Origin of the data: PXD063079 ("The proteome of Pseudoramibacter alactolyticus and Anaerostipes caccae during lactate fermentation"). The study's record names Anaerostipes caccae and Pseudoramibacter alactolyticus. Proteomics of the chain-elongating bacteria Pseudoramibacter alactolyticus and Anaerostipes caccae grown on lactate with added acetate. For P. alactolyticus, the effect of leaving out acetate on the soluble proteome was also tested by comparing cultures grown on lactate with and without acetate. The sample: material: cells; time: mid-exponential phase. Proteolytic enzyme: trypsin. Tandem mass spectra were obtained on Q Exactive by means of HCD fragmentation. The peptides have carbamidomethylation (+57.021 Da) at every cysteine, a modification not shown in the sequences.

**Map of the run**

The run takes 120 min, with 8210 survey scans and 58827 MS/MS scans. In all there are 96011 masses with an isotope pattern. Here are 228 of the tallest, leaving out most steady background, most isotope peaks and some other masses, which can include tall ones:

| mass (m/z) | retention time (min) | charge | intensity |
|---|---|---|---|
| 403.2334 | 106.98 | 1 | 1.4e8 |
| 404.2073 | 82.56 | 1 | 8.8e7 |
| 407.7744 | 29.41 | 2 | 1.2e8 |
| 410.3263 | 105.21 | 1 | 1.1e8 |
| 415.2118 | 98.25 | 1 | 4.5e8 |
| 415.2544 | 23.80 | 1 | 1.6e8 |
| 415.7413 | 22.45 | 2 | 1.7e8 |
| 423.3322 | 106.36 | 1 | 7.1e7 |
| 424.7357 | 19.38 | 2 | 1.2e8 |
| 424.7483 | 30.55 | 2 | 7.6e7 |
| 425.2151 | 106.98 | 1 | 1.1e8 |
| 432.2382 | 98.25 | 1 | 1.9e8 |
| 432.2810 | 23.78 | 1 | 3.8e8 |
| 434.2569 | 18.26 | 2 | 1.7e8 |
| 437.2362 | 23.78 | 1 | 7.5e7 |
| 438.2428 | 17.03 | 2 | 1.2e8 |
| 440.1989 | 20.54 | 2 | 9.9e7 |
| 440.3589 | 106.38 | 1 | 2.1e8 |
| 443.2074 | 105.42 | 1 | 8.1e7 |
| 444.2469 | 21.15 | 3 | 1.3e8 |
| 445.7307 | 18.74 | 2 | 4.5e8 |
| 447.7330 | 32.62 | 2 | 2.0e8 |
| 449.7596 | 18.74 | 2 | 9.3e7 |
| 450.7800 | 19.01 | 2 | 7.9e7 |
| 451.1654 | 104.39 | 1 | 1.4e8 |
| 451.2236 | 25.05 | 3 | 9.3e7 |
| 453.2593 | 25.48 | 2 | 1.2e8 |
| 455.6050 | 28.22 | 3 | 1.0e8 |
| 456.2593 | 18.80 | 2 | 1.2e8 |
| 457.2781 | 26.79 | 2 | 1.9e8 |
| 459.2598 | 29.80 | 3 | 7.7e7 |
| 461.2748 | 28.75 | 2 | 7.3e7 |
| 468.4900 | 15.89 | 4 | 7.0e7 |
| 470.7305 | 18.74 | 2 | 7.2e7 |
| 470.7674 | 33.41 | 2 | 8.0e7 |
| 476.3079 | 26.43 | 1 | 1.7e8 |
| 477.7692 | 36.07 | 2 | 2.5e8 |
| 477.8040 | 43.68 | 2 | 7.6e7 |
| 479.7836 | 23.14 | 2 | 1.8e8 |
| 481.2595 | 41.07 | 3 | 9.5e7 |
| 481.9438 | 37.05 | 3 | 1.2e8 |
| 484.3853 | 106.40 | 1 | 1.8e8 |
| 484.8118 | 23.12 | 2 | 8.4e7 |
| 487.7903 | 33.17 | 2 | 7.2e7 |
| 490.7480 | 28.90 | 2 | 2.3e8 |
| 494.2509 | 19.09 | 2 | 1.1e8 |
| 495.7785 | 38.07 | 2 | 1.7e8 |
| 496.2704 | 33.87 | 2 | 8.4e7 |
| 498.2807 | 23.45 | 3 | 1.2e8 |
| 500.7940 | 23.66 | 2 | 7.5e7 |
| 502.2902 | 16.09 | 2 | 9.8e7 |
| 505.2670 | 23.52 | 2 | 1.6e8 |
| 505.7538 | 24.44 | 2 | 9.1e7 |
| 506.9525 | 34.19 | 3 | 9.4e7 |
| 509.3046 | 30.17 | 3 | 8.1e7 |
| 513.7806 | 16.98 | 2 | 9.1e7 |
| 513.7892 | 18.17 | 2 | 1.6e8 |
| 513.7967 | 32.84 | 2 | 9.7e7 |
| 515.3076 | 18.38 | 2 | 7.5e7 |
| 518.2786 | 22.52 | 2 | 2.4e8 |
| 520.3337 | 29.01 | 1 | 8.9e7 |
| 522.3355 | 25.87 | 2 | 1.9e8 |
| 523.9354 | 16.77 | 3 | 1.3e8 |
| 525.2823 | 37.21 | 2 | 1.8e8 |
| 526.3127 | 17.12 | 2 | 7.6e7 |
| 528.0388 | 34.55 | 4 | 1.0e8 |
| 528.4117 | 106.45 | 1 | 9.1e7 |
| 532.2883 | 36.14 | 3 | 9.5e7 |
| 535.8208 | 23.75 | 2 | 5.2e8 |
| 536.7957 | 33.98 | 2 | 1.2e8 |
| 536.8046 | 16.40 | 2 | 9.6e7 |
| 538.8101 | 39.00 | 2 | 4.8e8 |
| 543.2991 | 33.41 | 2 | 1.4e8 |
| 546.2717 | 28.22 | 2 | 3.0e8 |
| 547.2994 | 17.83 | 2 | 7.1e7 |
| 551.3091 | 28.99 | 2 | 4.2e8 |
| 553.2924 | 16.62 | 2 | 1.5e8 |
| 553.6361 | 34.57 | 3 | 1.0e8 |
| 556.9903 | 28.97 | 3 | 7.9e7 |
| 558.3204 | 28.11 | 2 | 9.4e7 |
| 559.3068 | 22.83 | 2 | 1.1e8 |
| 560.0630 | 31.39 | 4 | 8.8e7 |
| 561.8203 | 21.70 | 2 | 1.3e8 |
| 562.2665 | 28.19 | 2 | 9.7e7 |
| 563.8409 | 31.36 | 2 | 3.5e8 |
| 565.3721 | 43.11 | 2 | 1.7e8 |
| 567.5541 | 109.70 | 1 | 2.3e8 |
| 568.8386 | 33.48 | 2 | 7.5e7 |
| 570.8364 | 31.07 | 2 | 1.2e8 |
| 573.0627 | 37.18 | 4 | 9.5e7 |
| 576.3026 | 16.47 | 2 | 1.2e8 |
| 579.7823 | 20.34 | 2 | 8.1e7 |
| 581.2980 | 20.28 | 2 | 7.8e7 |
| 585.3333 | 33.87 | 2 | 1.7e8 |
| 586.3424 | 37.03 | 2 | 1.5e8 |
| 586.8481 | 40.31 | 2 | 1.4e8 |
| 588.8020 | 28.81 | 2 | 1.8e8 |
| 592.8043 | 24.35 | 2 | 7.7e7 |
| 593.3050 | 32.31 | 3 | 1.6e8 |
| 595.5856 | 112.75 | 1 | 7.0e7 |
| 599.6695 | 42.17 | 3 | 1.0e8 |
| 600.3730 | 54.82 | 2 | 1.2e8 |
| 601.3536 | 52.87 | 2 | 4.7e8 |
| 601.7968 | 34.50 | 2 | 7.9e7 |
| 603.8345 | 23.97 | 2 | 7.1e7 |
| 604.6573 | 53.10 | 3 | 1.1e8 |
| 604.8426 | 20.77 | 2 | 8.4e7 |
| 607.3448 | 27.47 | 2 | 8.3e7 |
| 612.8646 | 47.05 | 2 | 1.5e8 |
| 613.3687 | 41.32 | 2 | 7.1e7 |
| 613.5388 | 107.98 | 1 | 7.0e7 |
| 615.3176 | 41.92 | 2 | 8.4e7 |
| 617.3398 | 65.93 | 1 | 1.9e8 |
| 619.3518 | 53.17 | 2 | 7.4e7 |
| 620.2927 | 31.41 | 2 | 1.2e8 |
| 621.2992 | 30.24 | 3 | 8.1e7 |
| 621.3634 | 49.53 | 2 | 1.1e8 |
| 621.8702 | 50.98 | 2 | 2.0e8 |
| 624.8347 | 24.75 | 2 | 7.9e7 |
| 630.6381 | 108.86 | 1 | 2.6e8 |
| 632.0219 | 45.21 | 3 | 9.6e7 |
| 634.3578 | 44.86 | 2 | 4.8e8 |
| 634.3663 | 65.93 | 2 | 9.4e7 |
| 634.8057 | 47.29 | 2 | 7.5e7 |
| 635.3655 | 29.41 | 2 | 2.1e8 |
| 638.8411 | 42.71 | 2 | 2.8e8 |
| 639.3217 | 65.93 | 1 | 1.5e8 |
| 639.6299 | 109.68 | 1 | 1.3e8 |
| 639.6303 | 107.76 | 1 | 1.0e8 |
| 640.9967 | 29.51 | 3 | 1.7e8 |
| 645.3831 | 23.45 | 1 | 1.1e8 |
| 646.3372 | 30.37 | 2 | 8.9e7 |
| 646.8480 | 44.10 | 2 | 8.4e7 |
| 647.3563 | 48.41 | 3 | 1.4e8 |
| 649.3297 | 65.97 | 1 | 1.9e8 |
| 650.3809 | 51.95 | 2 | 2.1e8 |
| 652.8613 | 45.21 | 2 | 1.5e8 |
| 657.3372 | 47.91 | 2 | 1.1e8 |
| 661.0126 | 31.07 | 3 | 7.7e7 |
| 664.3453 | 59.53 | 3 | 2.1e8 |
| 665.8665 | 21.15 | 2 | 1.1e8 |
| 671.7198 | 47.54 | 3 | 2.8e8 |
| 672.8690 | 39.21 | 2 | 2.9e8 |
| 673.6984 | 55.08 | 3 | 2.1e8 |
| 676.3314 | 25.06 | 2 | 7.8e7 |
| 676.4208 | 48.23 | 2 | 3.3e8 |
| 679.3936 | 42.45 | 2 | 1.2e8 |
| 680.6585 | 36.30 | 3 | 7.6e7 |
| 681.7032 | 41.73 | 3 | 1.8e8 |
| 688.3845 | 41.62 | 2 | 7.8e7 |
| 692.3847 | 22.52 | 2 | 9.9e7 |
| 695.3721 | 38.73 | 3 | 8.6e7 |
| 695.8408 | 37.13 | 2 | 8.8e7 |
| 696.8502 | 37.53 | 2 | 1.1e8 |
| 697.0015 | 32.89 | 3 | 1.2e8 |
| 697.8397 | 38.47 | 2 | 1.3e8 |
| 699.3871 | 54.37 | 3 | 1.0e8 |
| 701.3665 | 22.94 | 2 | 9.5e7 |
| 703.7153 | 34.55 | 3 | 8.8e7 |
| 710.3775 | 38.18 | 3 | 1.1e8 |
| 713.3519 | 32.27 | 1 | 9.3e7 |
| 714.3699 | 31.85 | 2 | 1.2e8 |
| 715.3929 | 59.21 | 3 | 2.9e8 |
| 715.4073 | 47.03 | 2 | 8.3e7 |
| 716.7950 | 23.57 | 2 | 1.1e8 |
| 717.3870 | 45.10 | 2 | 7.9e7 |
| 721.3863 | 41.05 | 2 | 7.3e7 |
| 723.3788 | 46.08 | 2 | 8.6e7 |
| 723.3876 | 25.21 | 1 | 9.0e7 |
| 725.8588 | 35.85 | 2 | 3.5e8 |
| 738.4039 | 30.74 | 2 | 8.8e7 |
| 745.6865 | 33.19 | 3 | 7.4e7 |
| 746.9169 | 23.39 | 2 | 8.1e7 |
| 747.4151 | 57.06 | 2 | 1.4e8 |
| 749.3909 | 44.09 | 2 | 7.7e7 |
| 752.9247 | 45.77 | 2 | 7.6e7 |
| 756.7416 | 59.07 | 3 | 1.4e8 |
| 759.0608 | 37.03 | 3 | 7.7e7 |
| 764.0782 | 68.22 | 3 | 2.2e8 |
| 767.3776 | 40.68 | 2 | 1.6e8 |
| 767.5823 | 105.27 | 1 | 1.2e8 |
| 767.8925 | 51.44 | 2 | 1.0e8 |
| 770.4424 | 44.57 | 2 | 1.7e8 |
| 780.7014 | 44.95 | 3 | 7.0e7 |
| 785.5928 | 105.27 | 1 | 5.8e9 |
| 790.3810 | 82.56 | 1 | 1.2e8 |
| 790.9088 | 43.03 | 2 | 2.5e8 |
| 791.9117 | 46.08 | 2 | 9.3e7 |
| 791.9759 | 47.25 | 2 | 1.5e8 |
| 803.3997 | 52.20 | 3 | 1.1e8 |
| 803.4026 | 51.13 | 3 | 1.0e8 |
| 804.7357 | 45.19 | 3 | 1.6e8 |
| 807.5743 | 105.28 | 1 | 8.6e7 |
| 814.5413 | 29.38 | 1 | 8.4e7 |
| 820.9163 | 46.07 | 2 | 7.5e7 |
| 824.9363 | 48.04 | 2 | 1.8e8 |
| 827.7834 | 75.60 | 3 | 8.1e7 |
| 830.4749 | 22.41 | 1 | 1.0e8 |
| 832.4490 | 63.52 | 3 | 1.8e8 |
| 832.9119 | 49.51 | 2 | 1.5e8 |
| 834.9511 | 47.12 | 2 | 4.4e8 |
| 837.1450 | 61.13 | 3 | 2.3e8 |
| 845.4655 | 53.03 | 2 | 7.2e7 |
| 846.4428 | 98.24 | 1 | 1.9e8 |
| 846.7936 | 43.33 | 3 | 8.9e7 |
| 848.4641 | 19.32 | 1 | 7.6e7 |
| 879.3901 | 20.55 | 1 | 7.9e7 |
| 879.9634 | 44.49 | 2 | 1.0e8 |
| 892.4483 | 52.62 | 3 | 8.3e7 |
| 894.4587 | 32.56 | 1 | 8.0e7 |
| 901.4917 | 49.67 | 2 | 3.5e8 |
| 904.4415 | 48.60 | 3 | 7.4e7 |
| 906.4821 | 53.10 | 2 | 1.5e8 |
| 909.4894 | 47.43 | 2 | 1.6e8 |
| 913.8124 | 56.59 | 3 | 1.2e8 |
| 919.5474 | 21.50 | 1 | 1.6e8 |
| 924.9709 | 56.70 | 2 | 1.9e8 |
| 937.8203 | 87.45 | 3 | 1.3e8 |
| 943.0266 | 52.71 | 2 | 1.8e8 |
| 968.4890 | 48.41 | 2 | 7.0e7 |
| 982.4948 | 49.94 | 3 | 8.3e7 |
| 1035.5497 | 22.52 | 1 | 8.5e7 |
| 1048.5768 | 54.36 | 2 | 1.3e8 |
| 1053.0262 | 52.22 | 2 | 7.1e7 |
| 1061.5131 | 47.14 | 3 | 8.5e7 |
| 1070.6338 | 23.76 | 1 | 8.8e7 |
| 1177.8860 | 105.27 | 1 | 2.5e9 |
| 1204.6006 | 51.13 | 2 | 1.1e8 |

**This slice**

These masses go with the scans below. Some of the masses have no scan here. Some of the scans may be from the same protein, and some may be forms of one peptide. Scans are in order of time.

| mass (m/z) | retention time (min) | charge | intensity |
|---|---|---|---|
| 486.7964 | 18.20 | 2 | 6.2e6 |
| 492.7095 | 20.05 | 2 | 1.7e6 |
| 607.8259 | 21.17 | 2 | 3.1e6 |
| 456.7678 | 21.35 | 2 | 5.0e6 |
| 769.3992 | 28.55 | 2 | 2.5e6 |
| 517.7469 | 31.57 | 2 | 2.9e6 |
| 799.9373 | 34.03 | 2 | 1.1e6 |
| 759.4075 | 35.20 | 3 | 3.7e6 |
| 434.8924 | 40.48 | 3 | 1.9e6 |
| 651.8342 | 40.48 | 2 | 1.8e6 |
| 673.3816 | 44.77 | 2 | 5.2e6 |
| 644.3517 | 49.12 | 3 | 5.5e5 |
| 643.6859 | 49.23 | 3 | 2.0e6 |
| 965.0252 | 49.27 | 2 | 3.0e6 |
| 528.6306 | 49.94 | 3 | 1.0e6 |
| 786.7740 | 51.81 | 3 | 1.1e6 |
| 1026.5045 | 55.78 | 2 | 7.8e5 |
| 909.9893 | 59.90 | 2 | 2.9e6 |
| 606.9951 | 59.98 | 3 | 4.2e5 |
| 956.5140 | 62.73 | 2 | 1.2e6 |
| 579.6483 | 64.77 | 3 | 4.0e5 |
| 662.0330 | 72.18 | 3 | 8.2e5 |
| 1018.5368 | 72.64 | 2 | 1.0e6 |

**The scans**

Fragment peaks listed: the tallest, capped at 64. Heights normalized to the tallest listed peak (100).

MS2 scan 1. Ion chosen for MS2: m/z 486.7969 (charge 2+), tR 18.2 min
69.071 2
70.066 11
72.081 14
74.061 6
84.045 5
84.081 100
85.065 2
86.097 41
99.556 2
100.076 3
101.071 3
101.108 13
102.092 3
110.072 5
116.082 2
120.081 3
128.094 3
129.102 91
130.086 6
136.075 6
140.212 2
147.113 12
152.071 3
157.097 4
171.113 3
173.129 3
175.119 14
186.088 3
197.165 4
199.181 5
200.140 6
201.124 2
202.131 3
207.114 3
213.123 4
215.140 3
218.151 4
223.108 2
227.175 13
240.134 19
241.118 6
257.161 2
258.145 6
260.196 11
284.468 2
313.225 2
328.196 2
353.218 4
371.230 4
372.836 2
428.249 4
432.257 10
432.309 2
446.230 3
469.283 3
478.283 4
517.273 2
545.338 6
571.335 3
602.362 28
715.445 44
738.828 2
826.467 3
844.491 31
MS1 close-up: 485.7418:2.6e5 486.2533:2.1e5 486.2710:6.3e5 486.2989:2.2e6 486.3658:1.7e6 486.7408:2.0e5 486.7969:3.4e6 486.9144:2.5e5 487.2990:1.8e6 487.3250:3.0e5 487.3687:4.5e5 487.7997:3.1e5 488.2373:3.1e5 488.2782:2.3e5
Matched peaks:
| m/z | ion |
|---|---|
| 72.081 | imm(V) |
| 84.045 | imm(E-18) |
| 84.081 | imm(K-17) |
| 86.097 | imm(L/I) |
| 101.108 | a(1) |
| 171.113 | int. IG |
| 173.129 | int. IS-28 |
| 175.119 | y(1) |
| 201.124 | int. IS |
| 240.134 | b(2)-18 |
| 241.118 | b(2)-17 |
| 257.161 | y(2)-17 |
| 258.145 | b(2) |
| 328.196 | y(3)-17 |
| 353.218 | b(3)-18 |
| 371.230 | b(3) |
| 428.249 | b(4) |
| 432.257 | y(4) |
| 478.283 | precursor-17^2 |
| 545.338 | y(5) |
| 602.362 | y(6) |
| 715.445 | y(7) |
| 844.491 | y(8) |
Likeliest peptide: KEIGISAVR
Assignment confidence: 99%
Source protein: 4-hydroxy-tetrahydrodipicolinate reductase (dapB, B0M934, Anaerostipes caccae)

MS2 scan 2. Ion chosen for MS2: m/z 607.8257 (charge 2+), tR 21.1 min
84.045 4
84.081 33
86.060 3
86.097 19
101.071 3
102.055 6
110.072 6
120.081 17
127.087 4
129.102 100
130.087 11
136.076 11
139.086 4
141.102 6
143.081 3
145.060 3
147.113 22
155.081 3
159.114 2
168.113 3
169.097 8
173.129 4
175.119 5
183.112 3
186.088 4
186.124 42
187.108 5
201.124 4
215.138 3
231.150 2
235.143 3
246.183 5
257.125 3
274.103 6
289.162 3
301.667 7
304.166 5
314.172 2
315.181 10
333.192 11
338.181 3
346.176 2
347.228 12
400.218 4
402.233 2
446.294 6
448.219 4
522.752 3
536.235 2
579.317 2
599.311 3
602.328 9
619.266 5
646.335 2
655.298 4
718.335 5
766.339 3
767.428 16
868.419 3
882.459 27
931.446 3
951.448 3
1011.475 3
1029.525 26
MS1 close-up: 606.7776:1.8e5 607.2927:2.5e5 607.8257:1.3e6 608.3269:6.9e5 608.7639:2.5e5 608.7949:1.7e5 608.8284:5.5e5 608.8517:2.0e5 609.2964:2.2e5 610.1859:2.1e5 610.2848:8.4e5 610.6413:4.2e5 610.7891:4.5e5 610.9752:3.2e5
Matched peaks:
| m/z | ion |
|---|---|
| 84.045 | imm(E-18) |
| 84.081 | imm(K-17) |
| 86.097 | imm(L/I) |
| 102.055 | imm(E) |
| 110.072 | imm(H) |
| 120.081 | imm(F) |
| 168.113 | b(2)-18 |
| 169.097 | b(2)-17 |
| 175.119 | y(1) |
| 186.124 | b(2) |
| 304.166 | y(2) |
| 315.181 | b(3)-18 |
| 333.192 | b(3) |
| 448.219 | b(4) |
| 579.317 | y(9)^2 |
| 599.311 | precursor-17^2 |
| 767.428 | y(6) |
| 882.459 | y(7) |
| 1029.525 | y(8) |
Likeliest peptide: GKFDRLHGER
Assignment confidence: 60%
Alternative assignments: GKDFRLHGER (15%)
These differ by one swap of neighbours.

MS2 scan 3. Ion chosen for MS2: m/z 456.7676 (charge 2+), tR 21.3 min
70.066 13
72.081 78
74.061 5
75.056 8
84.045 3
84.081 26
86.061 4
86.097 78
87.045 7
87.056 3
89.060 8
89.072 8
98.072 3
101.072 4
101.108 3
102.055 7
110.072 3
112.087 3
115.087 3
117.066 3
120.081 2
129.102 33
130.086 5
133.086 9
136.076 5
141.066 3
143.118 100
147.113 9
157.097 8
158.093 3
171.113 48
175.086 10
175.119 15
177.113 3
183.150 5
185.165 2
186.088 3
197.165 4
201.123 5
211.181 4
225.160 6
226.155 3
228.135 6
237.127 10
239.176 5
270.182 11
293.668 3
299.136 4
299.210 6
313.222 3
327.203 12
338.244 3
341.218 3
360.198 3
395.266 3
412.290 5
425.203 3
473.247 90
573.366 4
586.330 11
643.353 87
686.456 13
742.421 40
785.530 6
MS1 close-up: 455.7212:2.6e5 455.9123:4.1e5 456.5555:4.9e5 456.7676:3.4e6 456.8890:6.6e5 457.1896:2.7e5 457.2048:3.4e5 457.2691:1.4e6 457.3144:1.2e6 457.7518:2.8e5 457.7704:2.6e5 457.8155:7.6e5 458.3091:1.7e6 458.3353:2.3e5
Matched peaks: no ion series assigned
Likeliest peptide: none found

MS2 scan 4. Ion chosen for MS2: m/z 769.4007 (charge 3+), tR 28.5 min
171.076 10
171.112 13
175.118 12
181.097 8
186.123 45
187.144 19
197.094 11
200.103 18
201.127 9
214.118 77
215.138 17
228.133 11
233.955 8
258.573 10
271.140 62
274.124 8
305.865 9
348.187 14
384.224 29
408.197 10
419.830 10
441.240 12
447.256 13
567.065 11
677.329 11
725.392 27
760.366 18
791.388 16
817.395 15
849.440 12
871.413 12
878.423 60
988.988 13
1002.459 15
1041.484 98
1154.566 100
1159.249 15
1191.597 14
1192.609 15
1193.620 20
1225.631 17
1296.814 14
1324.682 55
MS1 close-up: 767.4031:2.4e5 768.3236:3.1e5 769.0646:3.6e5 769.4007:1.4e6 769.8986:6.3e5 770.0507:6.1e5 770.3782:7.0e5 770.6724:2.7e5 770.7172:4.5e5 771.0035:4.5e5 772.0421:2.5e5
Matched peaks: no ion series assigned
Likeliest peptide: unidentified

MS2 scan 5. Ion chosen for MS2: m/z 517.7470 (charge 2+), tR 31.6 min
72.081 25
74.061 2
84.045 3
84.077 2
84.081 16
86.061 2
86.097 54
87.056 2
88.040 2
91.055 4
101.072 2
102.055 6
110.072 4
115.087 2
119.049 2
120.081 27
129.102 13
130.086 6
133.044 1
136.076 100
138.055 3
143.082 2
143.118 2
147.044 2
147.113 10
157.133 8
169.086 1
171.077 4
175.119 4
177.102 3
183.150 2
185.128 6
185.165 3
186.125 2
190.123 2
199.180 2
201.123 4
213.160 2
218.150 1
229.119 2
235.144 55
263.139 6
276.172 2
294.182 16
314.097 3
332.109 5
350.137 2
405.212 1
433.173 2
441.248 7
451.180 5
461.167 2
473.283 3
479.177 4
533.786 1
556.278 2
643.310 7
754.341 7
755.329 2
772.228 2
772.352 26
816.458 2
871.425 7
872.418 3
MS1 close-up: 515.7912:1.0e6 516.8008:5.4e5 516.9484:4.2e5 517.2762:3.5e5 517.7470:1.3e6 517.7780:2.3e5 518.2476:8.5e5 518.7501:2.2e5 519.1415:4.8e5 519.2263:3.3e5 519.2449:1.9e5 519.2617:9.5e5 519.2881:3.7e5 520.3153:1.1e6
Matched peaks:
| m/z | ion |
|---|---|
| 72.081 | imm(V) |
| 84.045 | imm(E-18) |
| 84.081 | imm(K-17) |
| 88.040 | imm(D) |
| 102.055 | imm(E) |
| 120.081 | imm(F) |
| 129.102 | y(1)-18 |
| 130.086 | y(1)-17 |
| 136.076 | imm(Y) |
| 147.113 | y(1) |
| 201.123 | int. VE-28 |
| 229.119 | int. VE |
| 235.144 | a(2) |
| 263.139 | b(2) |
| 276.172 | y(2)-18 |
| 294.182 | y(2) |
| 314.097 | int. ESD-18 |
| 332.109 | int. ESD |
| 350.137 | int. SDF |
| 441.248 | y(3) |
| 479.177 | int. ESDF |
| 556.278 | y(4) |
| 643.310 | y(5) |
| 754.341 | y(6)-18 |
| 755.329 | y(6)-17 |
| 772.352 | y(6) |
| 871.425 | y(7) |
Likeliest peptide: YVESDFFK
Assignment confidence: 99%
Source protein: Phosphohexomutase (manA, B0MJ17, Anaerostipes caccae)

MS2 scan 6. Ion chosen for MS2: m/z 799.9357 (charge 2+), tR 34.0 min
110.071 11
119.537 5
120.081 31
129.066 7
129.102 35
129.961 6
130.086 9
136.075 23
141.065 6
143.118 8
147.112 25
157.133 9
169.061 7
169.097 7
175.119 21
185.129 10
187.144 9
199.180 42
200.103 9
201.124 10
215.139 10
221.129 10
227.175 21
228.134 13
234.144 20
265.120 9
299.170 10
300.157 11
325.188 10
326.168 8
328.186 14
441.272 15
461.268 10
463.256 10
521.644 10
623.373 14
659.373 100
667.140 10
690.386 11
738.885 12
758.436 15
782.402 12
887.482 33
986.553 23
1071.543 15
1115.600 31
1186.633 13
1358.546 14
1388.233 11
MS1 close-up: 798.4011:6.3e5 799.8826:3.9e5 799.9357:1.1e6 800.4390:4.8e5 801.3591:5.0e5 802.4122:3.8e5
Matched peaks:
| m/z | ion |
|---|---|
| 129.066 | int. GA |
| 129.102 | y(1)-18 |
| 130.086 | y(1)-17 |
| 147.112 | y(1) |
| 199.180 | a(2) |
| 227.175 | b(2) |
| 228.134 | int. VGA |
| 234.144 | y(2) |
| 300.157 | int. LEG |
| 325.188 | int. PVGA |
| 326.168 | int. EVP |
| 328.186 | int. VEV |
| 463.256 | y(5) |
| 659.373 | y(7) |
| 758.436 | y(8) |
| 887.482 | y(9) |
| 986.553 | y(10) |
| 1115.600 | y(11) |
| 1186.633 | y(12) |
Likeliest peptide: LLEGAEVEVPVGATSK
Assignment confidence: 99%
Source protein: ATP-dependent Clp protease, ATP-binding subunit ClpX (clpX, B0M944, Anaerostipes caccae)

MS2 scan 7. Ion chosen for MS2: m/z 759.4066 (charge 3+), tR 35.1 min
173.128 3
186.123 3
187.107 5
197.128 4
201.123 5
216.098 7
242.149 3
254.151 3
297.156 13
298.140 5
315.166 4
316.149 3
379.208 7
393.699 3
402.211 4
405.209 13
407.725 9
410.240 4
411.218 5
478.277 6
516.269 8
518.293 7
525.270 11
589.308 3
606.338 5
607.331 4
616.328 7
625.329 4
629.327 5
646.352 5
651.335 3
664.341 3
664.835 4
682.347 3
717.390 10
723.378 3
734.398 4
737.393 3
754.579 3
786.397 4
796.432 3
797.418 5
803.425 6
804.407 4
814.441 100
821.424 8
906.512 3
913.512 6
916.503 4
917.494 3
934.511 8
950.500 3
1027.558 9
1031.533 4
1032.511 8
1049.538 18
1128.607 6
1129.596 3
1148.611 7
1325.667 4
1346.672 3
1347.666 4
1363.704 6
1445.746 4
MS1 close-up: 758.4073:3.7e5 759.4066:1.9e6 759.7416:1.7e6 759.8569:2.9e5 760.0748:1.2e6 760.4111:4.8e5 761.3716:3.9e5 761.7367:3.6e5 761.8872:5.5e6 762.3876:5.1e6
Matched peaks:
| m/z | ion |
|---|---|
| 173.128 | int. SI-28 |
| 197.128 | int. VP |
| 201.123 | int. SI |
| 216.098 | int. QS |
| 242.149 | b(2) |
| 297.156 | int. PAQ |
| 298.140 | int. SID-18 |
| 315.166 | y(6)-17^2 |
| 316.149 | int. SID |
| 379.208 | b(3) |
| 402.211 | b(7)-18^2 |
| 405.209 | y(4) |
| 407.725 | y(8)^2 |
| 410.240 | int. PAQI |
| 411.218 | b(7)^2 |
| 478.277 | b(4) |
| 516.269 | b(9)-18^2 |
| 518.293 | y(5) |
| 525.270 | b(9)^2 |
| 589.308 | b(5)-17 |
| 606.338 | b(5) |
| 616.328 | b(11)-18^2 |
| 625.329 | b(11)^2 |
| 629.327 | y(6)-17 |
| 646.352 | y(6) |
| 682.347 | b(12)^2 |
| 717.390 | y(7) |
| 723.378 | b(13)-17^2 |
| 734.398 | b(6) |
| 796.432 | y(8)-18 |
| 797.418 | y(8)-17 |
| 803.425 | b(7)-18 |
| 804.407 | b(7)-17 |
| 814.441 | y(8) |
| 821.424 | b(7) |
| 906.512 | a(8) |
| 913.512 | y(9) |
| 916.503 | b(8)-18 |
| 917.494 | b(8)-17 |
| 934.511 | b(8) |
| 1027.558 | y(10) |
| 1031.533 | b(9)-18 |
| 1032.511 | b(9)-17 |
| 1049.538 | b(9) |
| 1128.607 | y(11) |
| 1148.611 | b(10) |
| 1325.667 | y(13)-17 |
| 1346.672 | b(12)-17 |
| 1347.666 | b(12)-17 M+1 |
| 1363.704 | b(12) |
| 1445.746 | b(13)-17 |
Likeliest peptide: QLHVQQSIDVTNVPAQISGNK
Assignment confidence: 99%
Source protein: Phosphohexomutase (manA, B0MJ17, Anaerostipes caccae)

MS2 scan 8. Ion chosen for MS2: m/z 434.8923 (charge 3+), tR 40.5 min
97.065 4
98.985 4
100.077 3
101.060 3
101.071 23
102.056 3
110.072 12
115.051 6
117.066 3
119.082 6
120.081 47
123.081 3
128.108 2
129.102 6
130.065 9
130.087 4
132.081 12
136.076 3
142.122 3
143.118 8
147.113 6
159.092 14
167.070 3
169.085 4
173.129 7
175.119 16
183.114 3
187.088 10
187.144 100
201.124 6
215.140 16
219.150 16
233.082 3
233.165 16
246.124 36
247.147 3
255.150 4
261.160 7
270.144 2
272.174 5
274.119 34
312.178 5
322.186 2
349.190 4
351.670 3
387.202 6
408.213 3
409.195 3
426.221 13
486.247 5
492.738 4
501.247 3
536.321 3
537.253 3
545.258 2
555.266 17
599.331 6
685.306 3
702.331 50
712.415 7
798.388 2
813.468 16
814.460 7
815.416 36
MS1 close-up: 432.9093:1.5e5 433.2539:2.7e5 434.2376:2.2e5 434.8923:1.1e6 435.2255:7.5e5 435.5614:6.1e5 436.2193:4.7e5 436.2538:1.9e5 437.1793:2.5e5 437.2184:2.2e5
Matched peaks:
| m/z | ion |
|---|---|
| 102.056 | imm(E) |
| 110.072 | imm(H) |
| 120.081 | imm(F) |
| 159.092 | imm(W) |
| 173.129 | int. LS-28 |
| 175.119 | y(1) |
| 183.114 | int. LS-18 |
| 187.144 | a(2) |
| 201.124 | int. LS |
| 215.140 | b(2) |
| 233.165 | int. LF-28 |
| 246.124 | int. SW-28 |
| 261.160 | int. LF |
| 274.119 | int. SW |
| 312.178 | y(2) |
| 351.670 | y(5)^2 |
| 387.202 | int. LSW |
| 408.213 | y(6)^2 |
| 409.195 | y(3)-17 |
| 426.221 | y(3) |
| 492.738 | y(7)-17^2 |
| 501.247 | y(7)^2 |
| 537.253 | y(4)-18 |
| 555.266 | y(4) |
| 685.306 | y(5)-17 |
| 702.331 | y(5) |
| 798.388 | y(6)-17 |
| 815.416 | y(6) |
Likeliest peptide: TLSWLFENHR
Assignment confidence: 99%
Source protein: Phosphohexomutase (manA, B0MJ17, Anaerostipes caccae)

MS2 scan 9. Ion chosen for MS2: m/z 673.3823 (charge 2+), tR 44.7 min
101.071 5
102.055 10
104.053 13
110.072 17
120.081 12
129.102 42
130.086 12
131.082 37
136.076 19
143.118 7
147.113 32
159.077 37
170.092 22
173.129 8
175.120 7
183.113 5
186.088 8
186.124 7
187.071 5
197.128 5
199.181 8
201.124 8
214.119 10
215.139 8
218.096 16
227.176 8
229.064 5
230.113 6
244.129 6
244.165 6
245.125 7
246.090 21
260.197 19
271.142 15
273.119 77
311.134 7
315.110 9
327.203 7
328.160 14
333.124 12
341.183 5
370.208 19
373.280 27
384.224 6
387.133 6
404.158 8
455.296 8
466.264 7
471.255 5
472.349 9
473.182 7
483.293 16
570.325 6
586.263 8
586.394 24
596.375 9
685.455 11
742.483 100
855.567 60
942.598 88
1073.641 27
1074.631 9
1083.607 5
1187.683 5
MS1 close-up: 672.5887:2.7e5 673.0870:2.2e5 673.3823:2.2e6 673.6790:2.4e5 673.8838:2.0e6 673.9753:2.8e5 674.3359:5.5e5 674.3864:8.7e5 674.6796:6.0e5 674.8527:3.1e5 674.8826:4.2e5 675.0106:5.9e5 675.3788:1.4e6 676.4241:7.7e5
Matched peaks:
| m/z | ion |
|---|---|
| 104.053 | imm(M) |
| 129.102 | y(1)-18 |
| 130.086 | y(1)-17 |
| 131.082 | a(2) |
| 147.113 | y(1) |
| 159.077 | b(2) |
| 173.129 | int. SL-28 |
| 183.113 | int. SL-18 |
| 186.088 | int. AN |
| 186.124 | int. VN-28 |
| 199.181 | int. LL-28 |
| 201.124 | int. SL |
| 214.119 | int. VN |
| 218.096 | int. NM-28 |
| 227.176 | int. LL |
| 245.125 | a(3) |
| 246.090 | int. NM |
| 260.197 | y(2) |
| 271.142 | int. GVN |
| 273.119 | b(3) |
| 315.110 | int. NMS-18 |
| 327.203 | int. NVL |
| 333.124 | int. NMS |
| 370.208 | int. GVNV |
| 373.280 | y(3) |
| 384.224 | int. LGVN |
| 387.133 | b(4)-17 |
| 404.158 | b(4) |
| 472.349 | y(4) |
| 473.182 | b(5)-18 |
| 586.263 | b(6)-18 |
| 586.394 | y(5) |
| 685.455 | y(6) |
| 742.483 | y(7) |
| 855.567 | y(8) |
| 942.598 | y(9) |
| 1073.641 | y(10) |
| 1187.683 | y(11) |
Likeliest peptide: SANMSLGVNVLLK
Assignment confidence: 99%
Source protein: 4-hydroxy-tetrahydrodipicolinate reductase (dapB, B0M934, Anaerostipes caccae)

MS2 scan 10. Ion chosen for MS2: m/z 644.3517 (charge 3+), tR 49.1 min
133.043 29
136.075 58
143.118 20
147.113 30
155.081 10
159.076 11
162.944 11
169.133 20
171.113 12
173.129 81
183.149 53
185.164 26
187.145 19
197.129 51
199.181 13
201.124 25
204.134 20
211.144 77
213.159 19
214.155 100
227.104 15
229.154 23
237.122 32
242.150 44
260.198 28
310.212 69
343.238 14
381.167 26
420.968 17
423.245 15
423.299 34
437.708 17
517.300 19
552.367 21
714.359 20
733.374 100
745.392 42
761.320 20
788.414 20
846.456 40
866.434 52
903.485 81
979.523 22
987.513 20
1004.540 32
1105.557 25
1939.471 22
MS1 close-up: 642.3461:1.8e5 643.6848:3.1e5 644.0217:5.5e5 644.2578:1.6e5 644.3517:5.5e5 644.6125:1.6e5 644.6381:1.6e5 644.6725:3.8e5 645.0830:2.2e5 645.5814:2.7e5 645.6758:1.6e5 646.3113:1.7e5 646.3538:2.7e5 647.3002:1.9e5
Matched peaks:
| m/z | ion |
|---|---|
| 133.043 | imm(C(cam)) |
| 147.113 | y(1) |
| 214.155 | a(2) |
| 242.150 | b(2) |
| 260.198 | y(2) |
| 310.212 | int. PLV |
| 423.299 | int. IPLV |
| 517.300 | y(4) |
| 733.374 | y(6) |
| 846.456 | y(7) |
| 903.485 | y(8) |
| 987.513 | y(9)-17 |
| 1004.540 | y(9) |
Likeliest peptide: QIPLVLCTTGLSEEQLK selected as M+2
Assignment confidence: 98%
Source protein: 4-hydroxy-tetrahydrodipicolinate reductase (dapB, B0M934, Anaerostipes caccae)

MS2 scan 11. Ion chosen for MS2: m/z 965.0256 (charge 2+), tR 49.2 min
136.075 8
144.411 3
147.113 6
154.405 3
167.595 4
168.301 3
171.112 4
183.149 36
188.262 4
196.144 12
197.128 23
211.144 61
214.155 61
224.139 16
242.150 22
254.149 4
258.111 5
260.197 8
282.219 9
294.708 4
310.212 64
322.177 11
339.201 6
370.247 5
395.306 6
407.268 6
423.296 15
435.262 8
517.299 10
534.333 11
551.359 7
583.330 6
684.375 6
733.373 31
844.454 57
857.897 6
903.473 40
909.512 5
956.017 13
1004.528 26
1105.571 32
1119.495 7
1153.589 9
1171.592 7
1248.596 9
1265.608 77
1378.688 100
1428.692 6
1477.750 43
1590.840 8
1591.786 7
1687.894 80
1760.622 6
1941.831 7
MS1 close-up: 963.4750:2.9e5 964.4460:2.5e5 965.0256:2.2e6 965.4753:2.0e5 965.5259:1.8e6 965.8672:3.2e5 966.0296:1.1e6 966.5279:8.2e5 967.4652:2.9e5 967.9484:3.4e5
Matched peaks:
| m/z | ion |
|---|---|
| 147.113 | y(1) |
| 171.112 | int. GL |
| 183.149 | int. IP-28 |
| 211.144 | int. IP |
| 214.155 | a(2) |
| 224.139 | b(2)-18 |
| 242.150 | b(2) |
| 260.197 | y(2) |
| 310.212 | int. PLV |
| 322.177 | b(3)-17 |
| 339.201 | b(3) |
| 370.247 | y(3)-18 |
| 423.296 | int. IPLV |
| 435.262 | b(4)-17 |
| 517.299 | y(4) |
| 534.333 | b(5)-17 |
| 551.359 | b(5) |
| 583.330 | int. PLVLC |
| 684.375 | int. PLVLCT |
| 733.373 | y(6) |
| 844.454 | y(15)^2 |
| 903.473 | y(8) |
| 956.017 | precursor-18^2 |
| 1004.528 | y(9) |
| 1105.571 | y(10) |
| 1265.608 | y(11) |
| 1378.688 | y(12) |
| 1477.750 | y(13) |
| 1590.840 | y(14) |
| 1687.894 | y(15) |
Likeliest peptide: QIPLVLCTTGLSEEQLK
Assignment confidence: 99%
Source protein: 4-hydroxy-tetrahydrodipicolinate reductase (dapB, B0M934, Anaerostipes caccae)

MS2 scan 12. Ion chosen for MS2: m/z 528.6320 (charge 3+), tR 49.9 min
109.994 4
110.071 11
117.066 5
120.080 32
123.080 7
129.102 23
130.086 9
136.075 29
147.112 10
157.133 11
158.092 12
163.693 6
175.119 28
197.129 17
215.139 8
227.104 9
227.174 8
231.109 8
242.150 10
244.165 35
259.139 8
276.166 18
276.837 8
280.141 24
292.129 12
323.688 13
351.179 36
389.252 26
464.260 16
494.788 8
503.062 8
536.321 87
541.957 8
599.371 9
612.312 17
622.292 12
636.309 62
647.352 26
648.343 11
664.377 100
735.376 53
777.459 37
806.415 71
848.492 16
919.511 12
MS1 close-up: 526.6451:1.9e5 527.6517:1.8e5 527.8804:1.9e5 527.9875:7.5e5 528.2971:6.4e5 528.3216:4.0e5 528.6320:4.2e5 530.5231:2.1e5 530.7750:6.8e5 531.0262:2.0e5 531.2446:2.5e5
Matched peaks:
| m/z | ion |
|---|---|
| 110.071 | imm(H) |
| 120.080 | imm(F) |
| 158.092 | y(1)-17 |
| 175.119 | y(1) |
| 197.129 | int. LT-18 |
| 215.139 | int. LT |
| 242.150 | int. LQ |
| 259.139 | y(2)-17 |
| 276.166 | y(2) |
| 280.141 | b(3) |
| 323.688 | y(5)-18^2 |
| 351.179 | b(4) |
| 389.252 | y(3) |
| 464.260 | b(5) |
| 536.321 | y(4) |
| 636.309 | b(7) |
| 647.352 | y(5)-17 |
| 664.377 | y(5) |
| 735.376 | b(8) |
| 777.459 | y(6) |
| 806.415 | b(9) |
| 848.492 | y(7) |
Likeliest peptide: AAHAIGDVALQFLTR selected as M+1
Assignment confidence: 99%
Source protein: Sugar-binding domain protein (ANACAC_03031, B0MHR9, Anaerostipes caccae)

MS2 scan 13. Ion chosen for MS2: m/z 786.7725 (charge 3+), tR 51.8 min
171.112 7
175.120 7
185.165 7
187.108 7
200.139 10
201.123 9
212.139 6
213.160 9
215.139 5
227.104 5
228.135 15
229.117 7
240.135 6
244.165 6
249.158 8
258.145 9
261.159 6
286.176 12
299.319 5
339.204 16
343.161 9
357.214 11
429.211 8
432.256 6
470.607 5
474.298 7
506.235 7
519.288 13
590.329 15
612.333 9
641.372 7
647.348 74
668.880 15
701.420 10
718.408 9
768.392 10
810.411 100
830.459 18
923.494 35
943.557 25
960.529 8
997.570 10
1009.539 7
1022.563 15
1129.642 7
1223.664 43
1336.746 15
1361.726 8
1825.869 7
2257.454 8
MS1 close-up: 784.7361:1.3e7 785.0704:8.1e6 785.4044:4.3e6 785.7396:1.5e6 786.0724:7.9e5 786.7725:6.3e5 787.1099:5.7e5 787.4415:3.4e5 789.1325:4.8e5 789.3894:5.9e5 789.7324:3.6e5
Matched peaks:
| m/z | ion |
|---|---|
| 171.112 | int. AV |
| 175.120 | y(1) |
| 185.165 | int. VI-28 |
| 200.139 | int. AK |
| 201.123 | int. SI |
| 213.160 | int. VI |
| 215.139 | int. LT |
| 227.104 | int. PE |
| 228.135 | int. IN |
| 240.135 | int. SIG-18 |
| 258.145 | int. SIG |
| 286.176 | b(3) |
| 339.204 | b(4)-18 |
| 357.214 | b(4) |
| 429.211 | int. NAKD |
| 432.256 | y(4) |
| 519.288 | y(5) |
| 590.329 | y(6) |
| 612.333 | b(12)^2 |
| 647.348 | y(7) |
| 668.880 | b(13)^2 |
| 718.408 | b(14)^2 |
| 810.411 | y(8) |
| 923.494 | y(9) |
| 997.570 | b(10) |
| 1022.563 | y(10) |
| 1223.664 | b(12) |
| 1336.746 | b(13) |
Likeliest peptide: ALTAVINAKDPEIVLYGASSIGR
Assignment confidence: 99%
Source protein: Electron transfer flavoprotein FAD-binding domain protein (etfA, B0MA94, Anaerostipes caccae)

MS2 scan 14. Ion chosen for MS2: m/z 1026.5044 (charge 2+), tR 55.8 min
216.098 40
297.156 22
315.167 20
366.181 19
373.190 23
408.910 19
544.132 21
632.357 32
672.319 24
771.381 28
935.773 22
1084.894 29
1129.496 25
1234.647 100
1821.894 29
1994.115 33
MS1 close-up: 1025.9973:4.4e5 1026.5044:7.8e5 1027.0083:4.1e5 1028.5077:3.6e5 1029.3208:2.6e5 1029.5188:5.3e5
Matched peaks:
| m/z | ion |
|---|---|
| 216.098 | b(2) |
| 297.156 | b(3)-18 |
| 315.167 | b(3) |
| 373.190 | int. PFQ |
| 632.357 | y(6) |
| 1234.647 | y(11) |
Likeliest peptide: NTVENCVPFQMVSVIEGK selected as M+1
Assignment confidence: 60%
Source protein: Phosphohexomutase (manA, B0MJ17, Anaerostipes caccae), if the peptide is right

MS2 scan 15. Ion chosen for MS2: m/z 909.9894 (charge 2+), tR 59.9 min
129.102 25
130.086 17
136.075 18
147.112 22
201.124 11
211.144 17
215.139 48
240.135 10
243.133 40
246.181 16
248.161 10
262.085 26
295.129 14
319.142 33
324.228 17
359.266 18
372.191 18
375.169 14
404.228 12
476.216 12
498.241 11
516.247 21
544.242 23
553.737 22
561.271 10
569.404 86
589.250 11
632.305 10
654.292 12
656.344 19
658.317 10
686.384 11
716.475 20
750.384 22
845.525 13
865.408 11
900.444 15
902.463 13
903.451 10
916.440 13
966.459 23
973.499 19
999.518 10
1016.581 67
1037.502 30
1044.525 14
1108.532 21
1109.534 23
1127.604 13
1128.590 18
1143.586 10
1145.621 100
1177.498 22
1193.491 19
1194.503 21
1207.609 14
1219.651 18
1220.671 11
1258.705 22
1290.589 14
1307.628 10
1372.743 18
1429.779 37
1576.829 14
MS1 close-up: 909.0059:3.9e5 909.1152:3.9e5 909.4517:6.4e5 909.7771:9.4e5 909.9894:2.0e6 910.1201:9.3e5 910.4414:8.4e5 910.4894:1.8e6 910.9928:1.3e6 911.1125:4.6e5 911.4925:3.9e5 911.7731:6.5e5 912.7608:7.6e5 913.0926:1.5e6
Matched peaks:
| m/z | ion |
|---|---|
| 129.102 | y(1)-18 |
| 130.086 | y(1)-17 |
| 147.112 | y(1) |
| 211.144 | int. PL |
| 215.139 | a(2) |
| 243.133 | b(2) |
| 246.181 | y(2) |
| 319.142 | int. FGN |
| 324.228 | int. PLL |
| 359.266 | y(3) |
| 372.191 | b(3)-18 |
| 544.242 | b(5)-17 |
| 561.271 | b(5) |
| 569.404 | y(5) |
| 656.344 | b(6)-18 |
| 716.475 | y(6) |
| 845.525 | y(7) |
| 1016.581 | y(9) |
| 1127.604 | y(10)-18 |
| 1128.590 | y(10)-17 |
| 1145.621 | y(10) |
| 1258.705 | y(11) |
| 1372.743 | y(12) |
| 1429.779 | y(13) |
| 1576.829 | y(14) |
Likeliest peptide: ELFGNIEGNEFPLLVK
Assignment confidence: 99%
Source protein: Phosphohexomutase (manA, B0MJ17, Anaerostipes caccae)

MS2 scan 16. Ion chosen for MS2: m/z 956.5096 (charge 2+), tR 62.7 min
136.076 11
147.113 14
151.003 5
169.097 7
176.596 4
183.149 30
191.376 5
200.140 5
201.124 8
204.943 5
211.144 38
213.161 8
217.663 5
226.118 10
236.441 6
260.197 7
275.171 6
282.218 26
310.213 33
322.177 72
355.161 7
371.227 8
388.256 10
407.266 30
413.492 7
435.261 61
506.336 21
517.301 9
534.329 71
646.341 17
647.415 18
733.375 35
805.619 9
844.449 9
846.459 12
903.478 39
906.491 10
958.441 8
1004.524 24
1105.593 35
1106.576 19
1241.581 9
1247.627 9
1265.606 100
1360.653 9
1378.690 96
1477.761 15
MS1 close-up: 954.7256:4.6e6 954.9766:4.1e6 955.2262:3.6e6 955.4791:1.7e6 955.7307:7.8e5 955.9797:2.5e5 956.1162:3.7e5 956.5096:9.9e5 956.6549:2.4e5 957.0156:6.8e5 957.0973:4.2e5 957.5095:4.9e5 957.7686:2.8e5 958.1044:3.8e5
Relative to scan 11, the neutral mass is about 17.03 Da lighter. Shared peaks include scan 11's y(4), y(6), y(8), y(9), y(11), y(12), y(13) and y(15)^2. Shifted by that mass: scan 11's b(3) to 322.177, b(5) to 534.329.
Matched peaks:
| m/z | ion |
|---|---|
| 147.113 | y(1) |
| 183.149 | int. IP-28 |
| 201.124 | int. LS |
| 211.144 | int. IP |
| 213.161 | int. LV |
| 260.197 | y(2) |
| 310.213 | int. PLV |
| 322.177 | b(3) |
| 371.227 | y(3)-17 |
| 388.256 | y(3) |
| 407.266 | a(4) |
| 435.261 | b(4) |
| 506.336 | a(5) |
| 517.301 | y(4) |
| 534.329 | b(5) |
| 646.341 | y(5) |
| 647.415 | b(6) |
| 733.375 | y(6) |
| 844.449 | y(15)^2 |
| 846.459 | y(7) |
| 903.478 | y(8) |
| 1004.524 | y(9) |
| 1265.606 | y(11) |
| 1378.690 | y(12) |
| 1477.761 | y(13) |
Likeliest peptide: (-17.03)-QIPLVLCTTGLSEEQLK
Assignment confidence: 99%
Source protein: 4-hydroxy-tetrahydrodipicolinate reductase (dapB, B0M934, Anaerostipes caccae)

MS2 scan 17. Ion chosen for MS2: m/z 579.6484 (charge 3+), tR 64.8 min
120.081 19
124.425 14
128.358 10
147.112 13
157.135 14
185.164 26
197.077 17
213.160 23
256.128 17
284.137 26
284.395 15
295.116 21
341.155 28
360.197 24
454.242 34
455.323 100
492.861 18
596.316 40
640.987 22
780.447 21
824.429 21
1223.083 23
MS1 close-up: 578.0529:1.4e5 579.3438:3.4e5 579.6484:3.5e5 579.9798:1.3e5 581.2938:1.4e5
Matched peaks:
| m/z | ion |
|---|---|
| 185.164 | a(2) |
| 213.160 | b(2) |
| 284.137 | y(2) |
| 341.155 | y(3) |
| 454.242 | y(4) |
| 596.316 | y(6) |
| 824.429 | y(8) |
Likeliest peptide: IVIADSIEAVEAALGHQ selected as M+1
Assignment confidence: 90%
Source protein: Cytokinin riboside 5'-monophosphate phosphoribohydrolase (HMP0721_2060, E6MJ75, Pseudoramibacter alactolyticus)

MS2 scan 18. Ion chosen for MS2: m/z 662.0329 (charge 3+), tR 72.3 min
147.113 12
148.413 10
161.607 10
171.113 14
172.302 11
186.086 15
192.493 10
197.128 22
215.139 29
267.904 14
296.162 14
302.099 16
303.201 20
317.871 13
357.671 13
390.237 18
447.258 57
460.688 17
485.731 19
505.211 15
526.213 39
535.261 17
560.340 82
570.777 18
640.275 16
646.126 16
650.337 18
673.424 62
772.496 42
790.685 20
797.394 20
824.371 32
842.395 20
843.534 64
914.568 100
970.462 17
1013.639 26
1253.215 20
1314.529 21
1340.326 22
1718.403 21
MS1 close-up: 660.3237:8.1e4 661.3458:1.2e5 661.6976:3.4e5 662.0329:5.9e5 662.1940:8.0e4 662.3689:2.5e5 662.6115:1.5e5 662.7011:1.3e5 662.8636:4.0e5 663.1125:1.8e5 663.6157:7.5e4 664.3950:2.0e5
Matched peaks:
| m/z | ion |
|---|---|
| 147.113 | y(1) |
| 171.113 | int. LG |
| 186.086 | int. GQ |
| 215.139 | a(2) |
| 296.162 | b(3)-18 |
| 302.099 | int. ADD |
| 303.201 | y(3) |
| 390.237 | y(4) |
| 447.258 | y(5) |
| 526.213 | b(5)-18 |
| 560.340 | y(6) |
| 673.424 | y(7) |
| 772.496 | y(8) |
| 824.371 | b(8)-18 |
| 842.395 | b(8) |
| 843.534 | y(9) |
| 914.568 | y(10) |
| 970.462 | b(9) |
| 1013.639 | y(11) |
Likeliest peptide: ELADDLGQQVAAVLLGSGVK selected as M+1
Assignment confidence: 99%
Source protein: Electron transfer flavoprotein FAD-binding domain protein (etfA, B0MA94, Anaerostipes caccae)

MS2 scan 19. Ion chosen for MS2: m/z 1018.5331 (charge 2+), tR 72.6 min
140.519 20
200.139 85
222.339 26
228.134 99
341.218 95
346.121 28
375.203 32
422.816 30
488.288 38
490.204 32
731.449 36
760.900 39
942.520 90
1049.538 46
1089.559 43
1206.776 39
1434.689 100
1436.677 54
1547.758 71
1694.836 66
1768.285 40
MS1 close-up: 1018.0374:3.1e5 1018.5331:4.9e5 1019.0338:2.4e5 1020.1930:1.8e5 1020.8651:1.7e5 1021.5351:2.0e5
Matched peaks:
| m/z | ion |
|---|---|
| 200.139 | a(2) |
| 228.134 | b(2) |
| 341.218 | b(3) |
| 488.288 | b(4) |
| 942.520 | y(8) |
| 1434.689 | y(13) |
| 1547.758 | y(14) |
| 1694.836 | y(15) |
Likeliest peptide: NILFICGGAFPDLDEIIK selected as M+1
Assignment confidence: 90%
Source protein: ATP-dependent Clp protease, ATP-binding subunit ClpX (clpX, B0M944, Anaerostipes caccae)

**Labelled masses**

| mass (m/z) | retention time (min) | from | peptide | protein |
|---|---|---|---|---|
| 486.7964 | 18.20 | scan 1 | KEIGISAVR | dapB |
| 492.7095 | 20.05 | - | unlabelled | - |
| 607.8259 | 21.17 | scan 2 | GKFDRLHGER (uncertain) | - |
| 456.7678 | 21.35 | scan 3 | unlabelled | - |
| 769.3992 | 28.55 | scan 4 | unlabelled | - |
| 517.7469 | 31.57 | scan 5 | YVESDFFK | manA |
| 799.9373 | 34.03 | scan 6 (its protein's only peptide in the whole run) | LLEGAEVEVPVGATSK | clpX (rests on one peptide) |
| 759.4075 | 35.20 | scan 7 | QLHVQQSIDVTNVPAQISGNK | manA |
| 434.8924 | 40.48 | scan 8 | TLSWLFENHR | manA |
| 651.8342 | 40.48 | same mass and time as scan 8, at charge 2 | TLSWLFENHR | manA |
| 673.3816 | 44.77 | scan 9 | SANMSLGVNVLLK | dapB |
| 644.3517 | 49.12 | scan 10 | QIPLVLCTTGLSEEQLK selected as M+2 | dapB |
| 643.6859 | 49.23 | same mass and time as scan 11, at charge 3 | QIPLVLCTTGLSEEQLK | dapB |
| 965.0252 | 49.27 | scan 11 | QIPLVLCTTGLSEEQLK | dapB |
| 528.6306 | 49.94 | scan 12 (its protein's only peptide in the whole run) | AAHAIGDVALQFLTR selected as M+1 | Sugar-binding domain protein (B0MHR9) (rests on one peptide) |
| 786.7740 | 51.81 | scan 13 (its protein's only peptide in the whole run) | ALTAVINAKDPEIVLYGASSIGR | etfA (rests on one peptide) |
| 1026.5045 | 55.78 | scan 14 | NTVENCVPFQMVSVIEGK selected as M+1 (uncertain) | manA, if the peptide is right |
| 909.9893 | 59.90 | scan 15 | ELFGNIEGNEFPLLVK | manA |
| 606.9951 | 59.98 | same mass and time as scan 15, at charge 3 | ELFGNIEGNEFPLLVK | manA |
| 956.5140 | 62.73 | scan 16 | (-17.03)-QIPLVLCTTGLSEEQLK | dapB |
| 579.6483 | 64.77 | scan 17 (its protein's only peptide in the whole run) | IVIADSIEAVEAALGHQ selected as M+1 | Cytokinin riboside 5'-monophosphate phosphoribohydrolase (E6MJ75) (rests on one peptide) |
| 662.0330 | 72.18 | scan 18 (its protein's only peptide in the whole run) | ELADDLGQQVAAVLLGSGVK selected as M+1 | etfA (rests on one peptide) |
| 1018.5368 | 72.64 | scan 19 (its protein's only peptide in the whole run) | NILFICGGAFPDLDEIIK selected as M+1 | clpX (rests on one peptide) |

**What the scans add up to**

- Scans 1, 9, 10, 11 and 16: 3 peptides of 4-hydroxy-tetrahydrodipicolinate reductase (dapB, B0M934, Anaerostipes caccae). These scans cover residues 79-95, 109-121 and 186-194 of its 251 residues.
- Scans 5, 7, 8 and 15: 4 peptides of Phosphohexomutase (manA, B0MJ17, Anaerostipes caccae). These scans cover residues 59-84, 206-226 and 241-248 of its 311 residues. Scan 14 may belong here too.
- Scans 6 and 19: 2 peptides of ATP-dependent Clp protease, ATP-binding subunit ClpX (clpX, B0M944, Anaerostipes caccae). These scans cover residues 280-295 and 308-325 of its 480 residues.
- Scans 13 and 18: 2 peptides of Electron transfer flavoprotein FAD-binding domain protein (etfA, B0MA94, Anaerostipes caccae). These scans cover residues 29-48 and 81-103 of its 331 residues.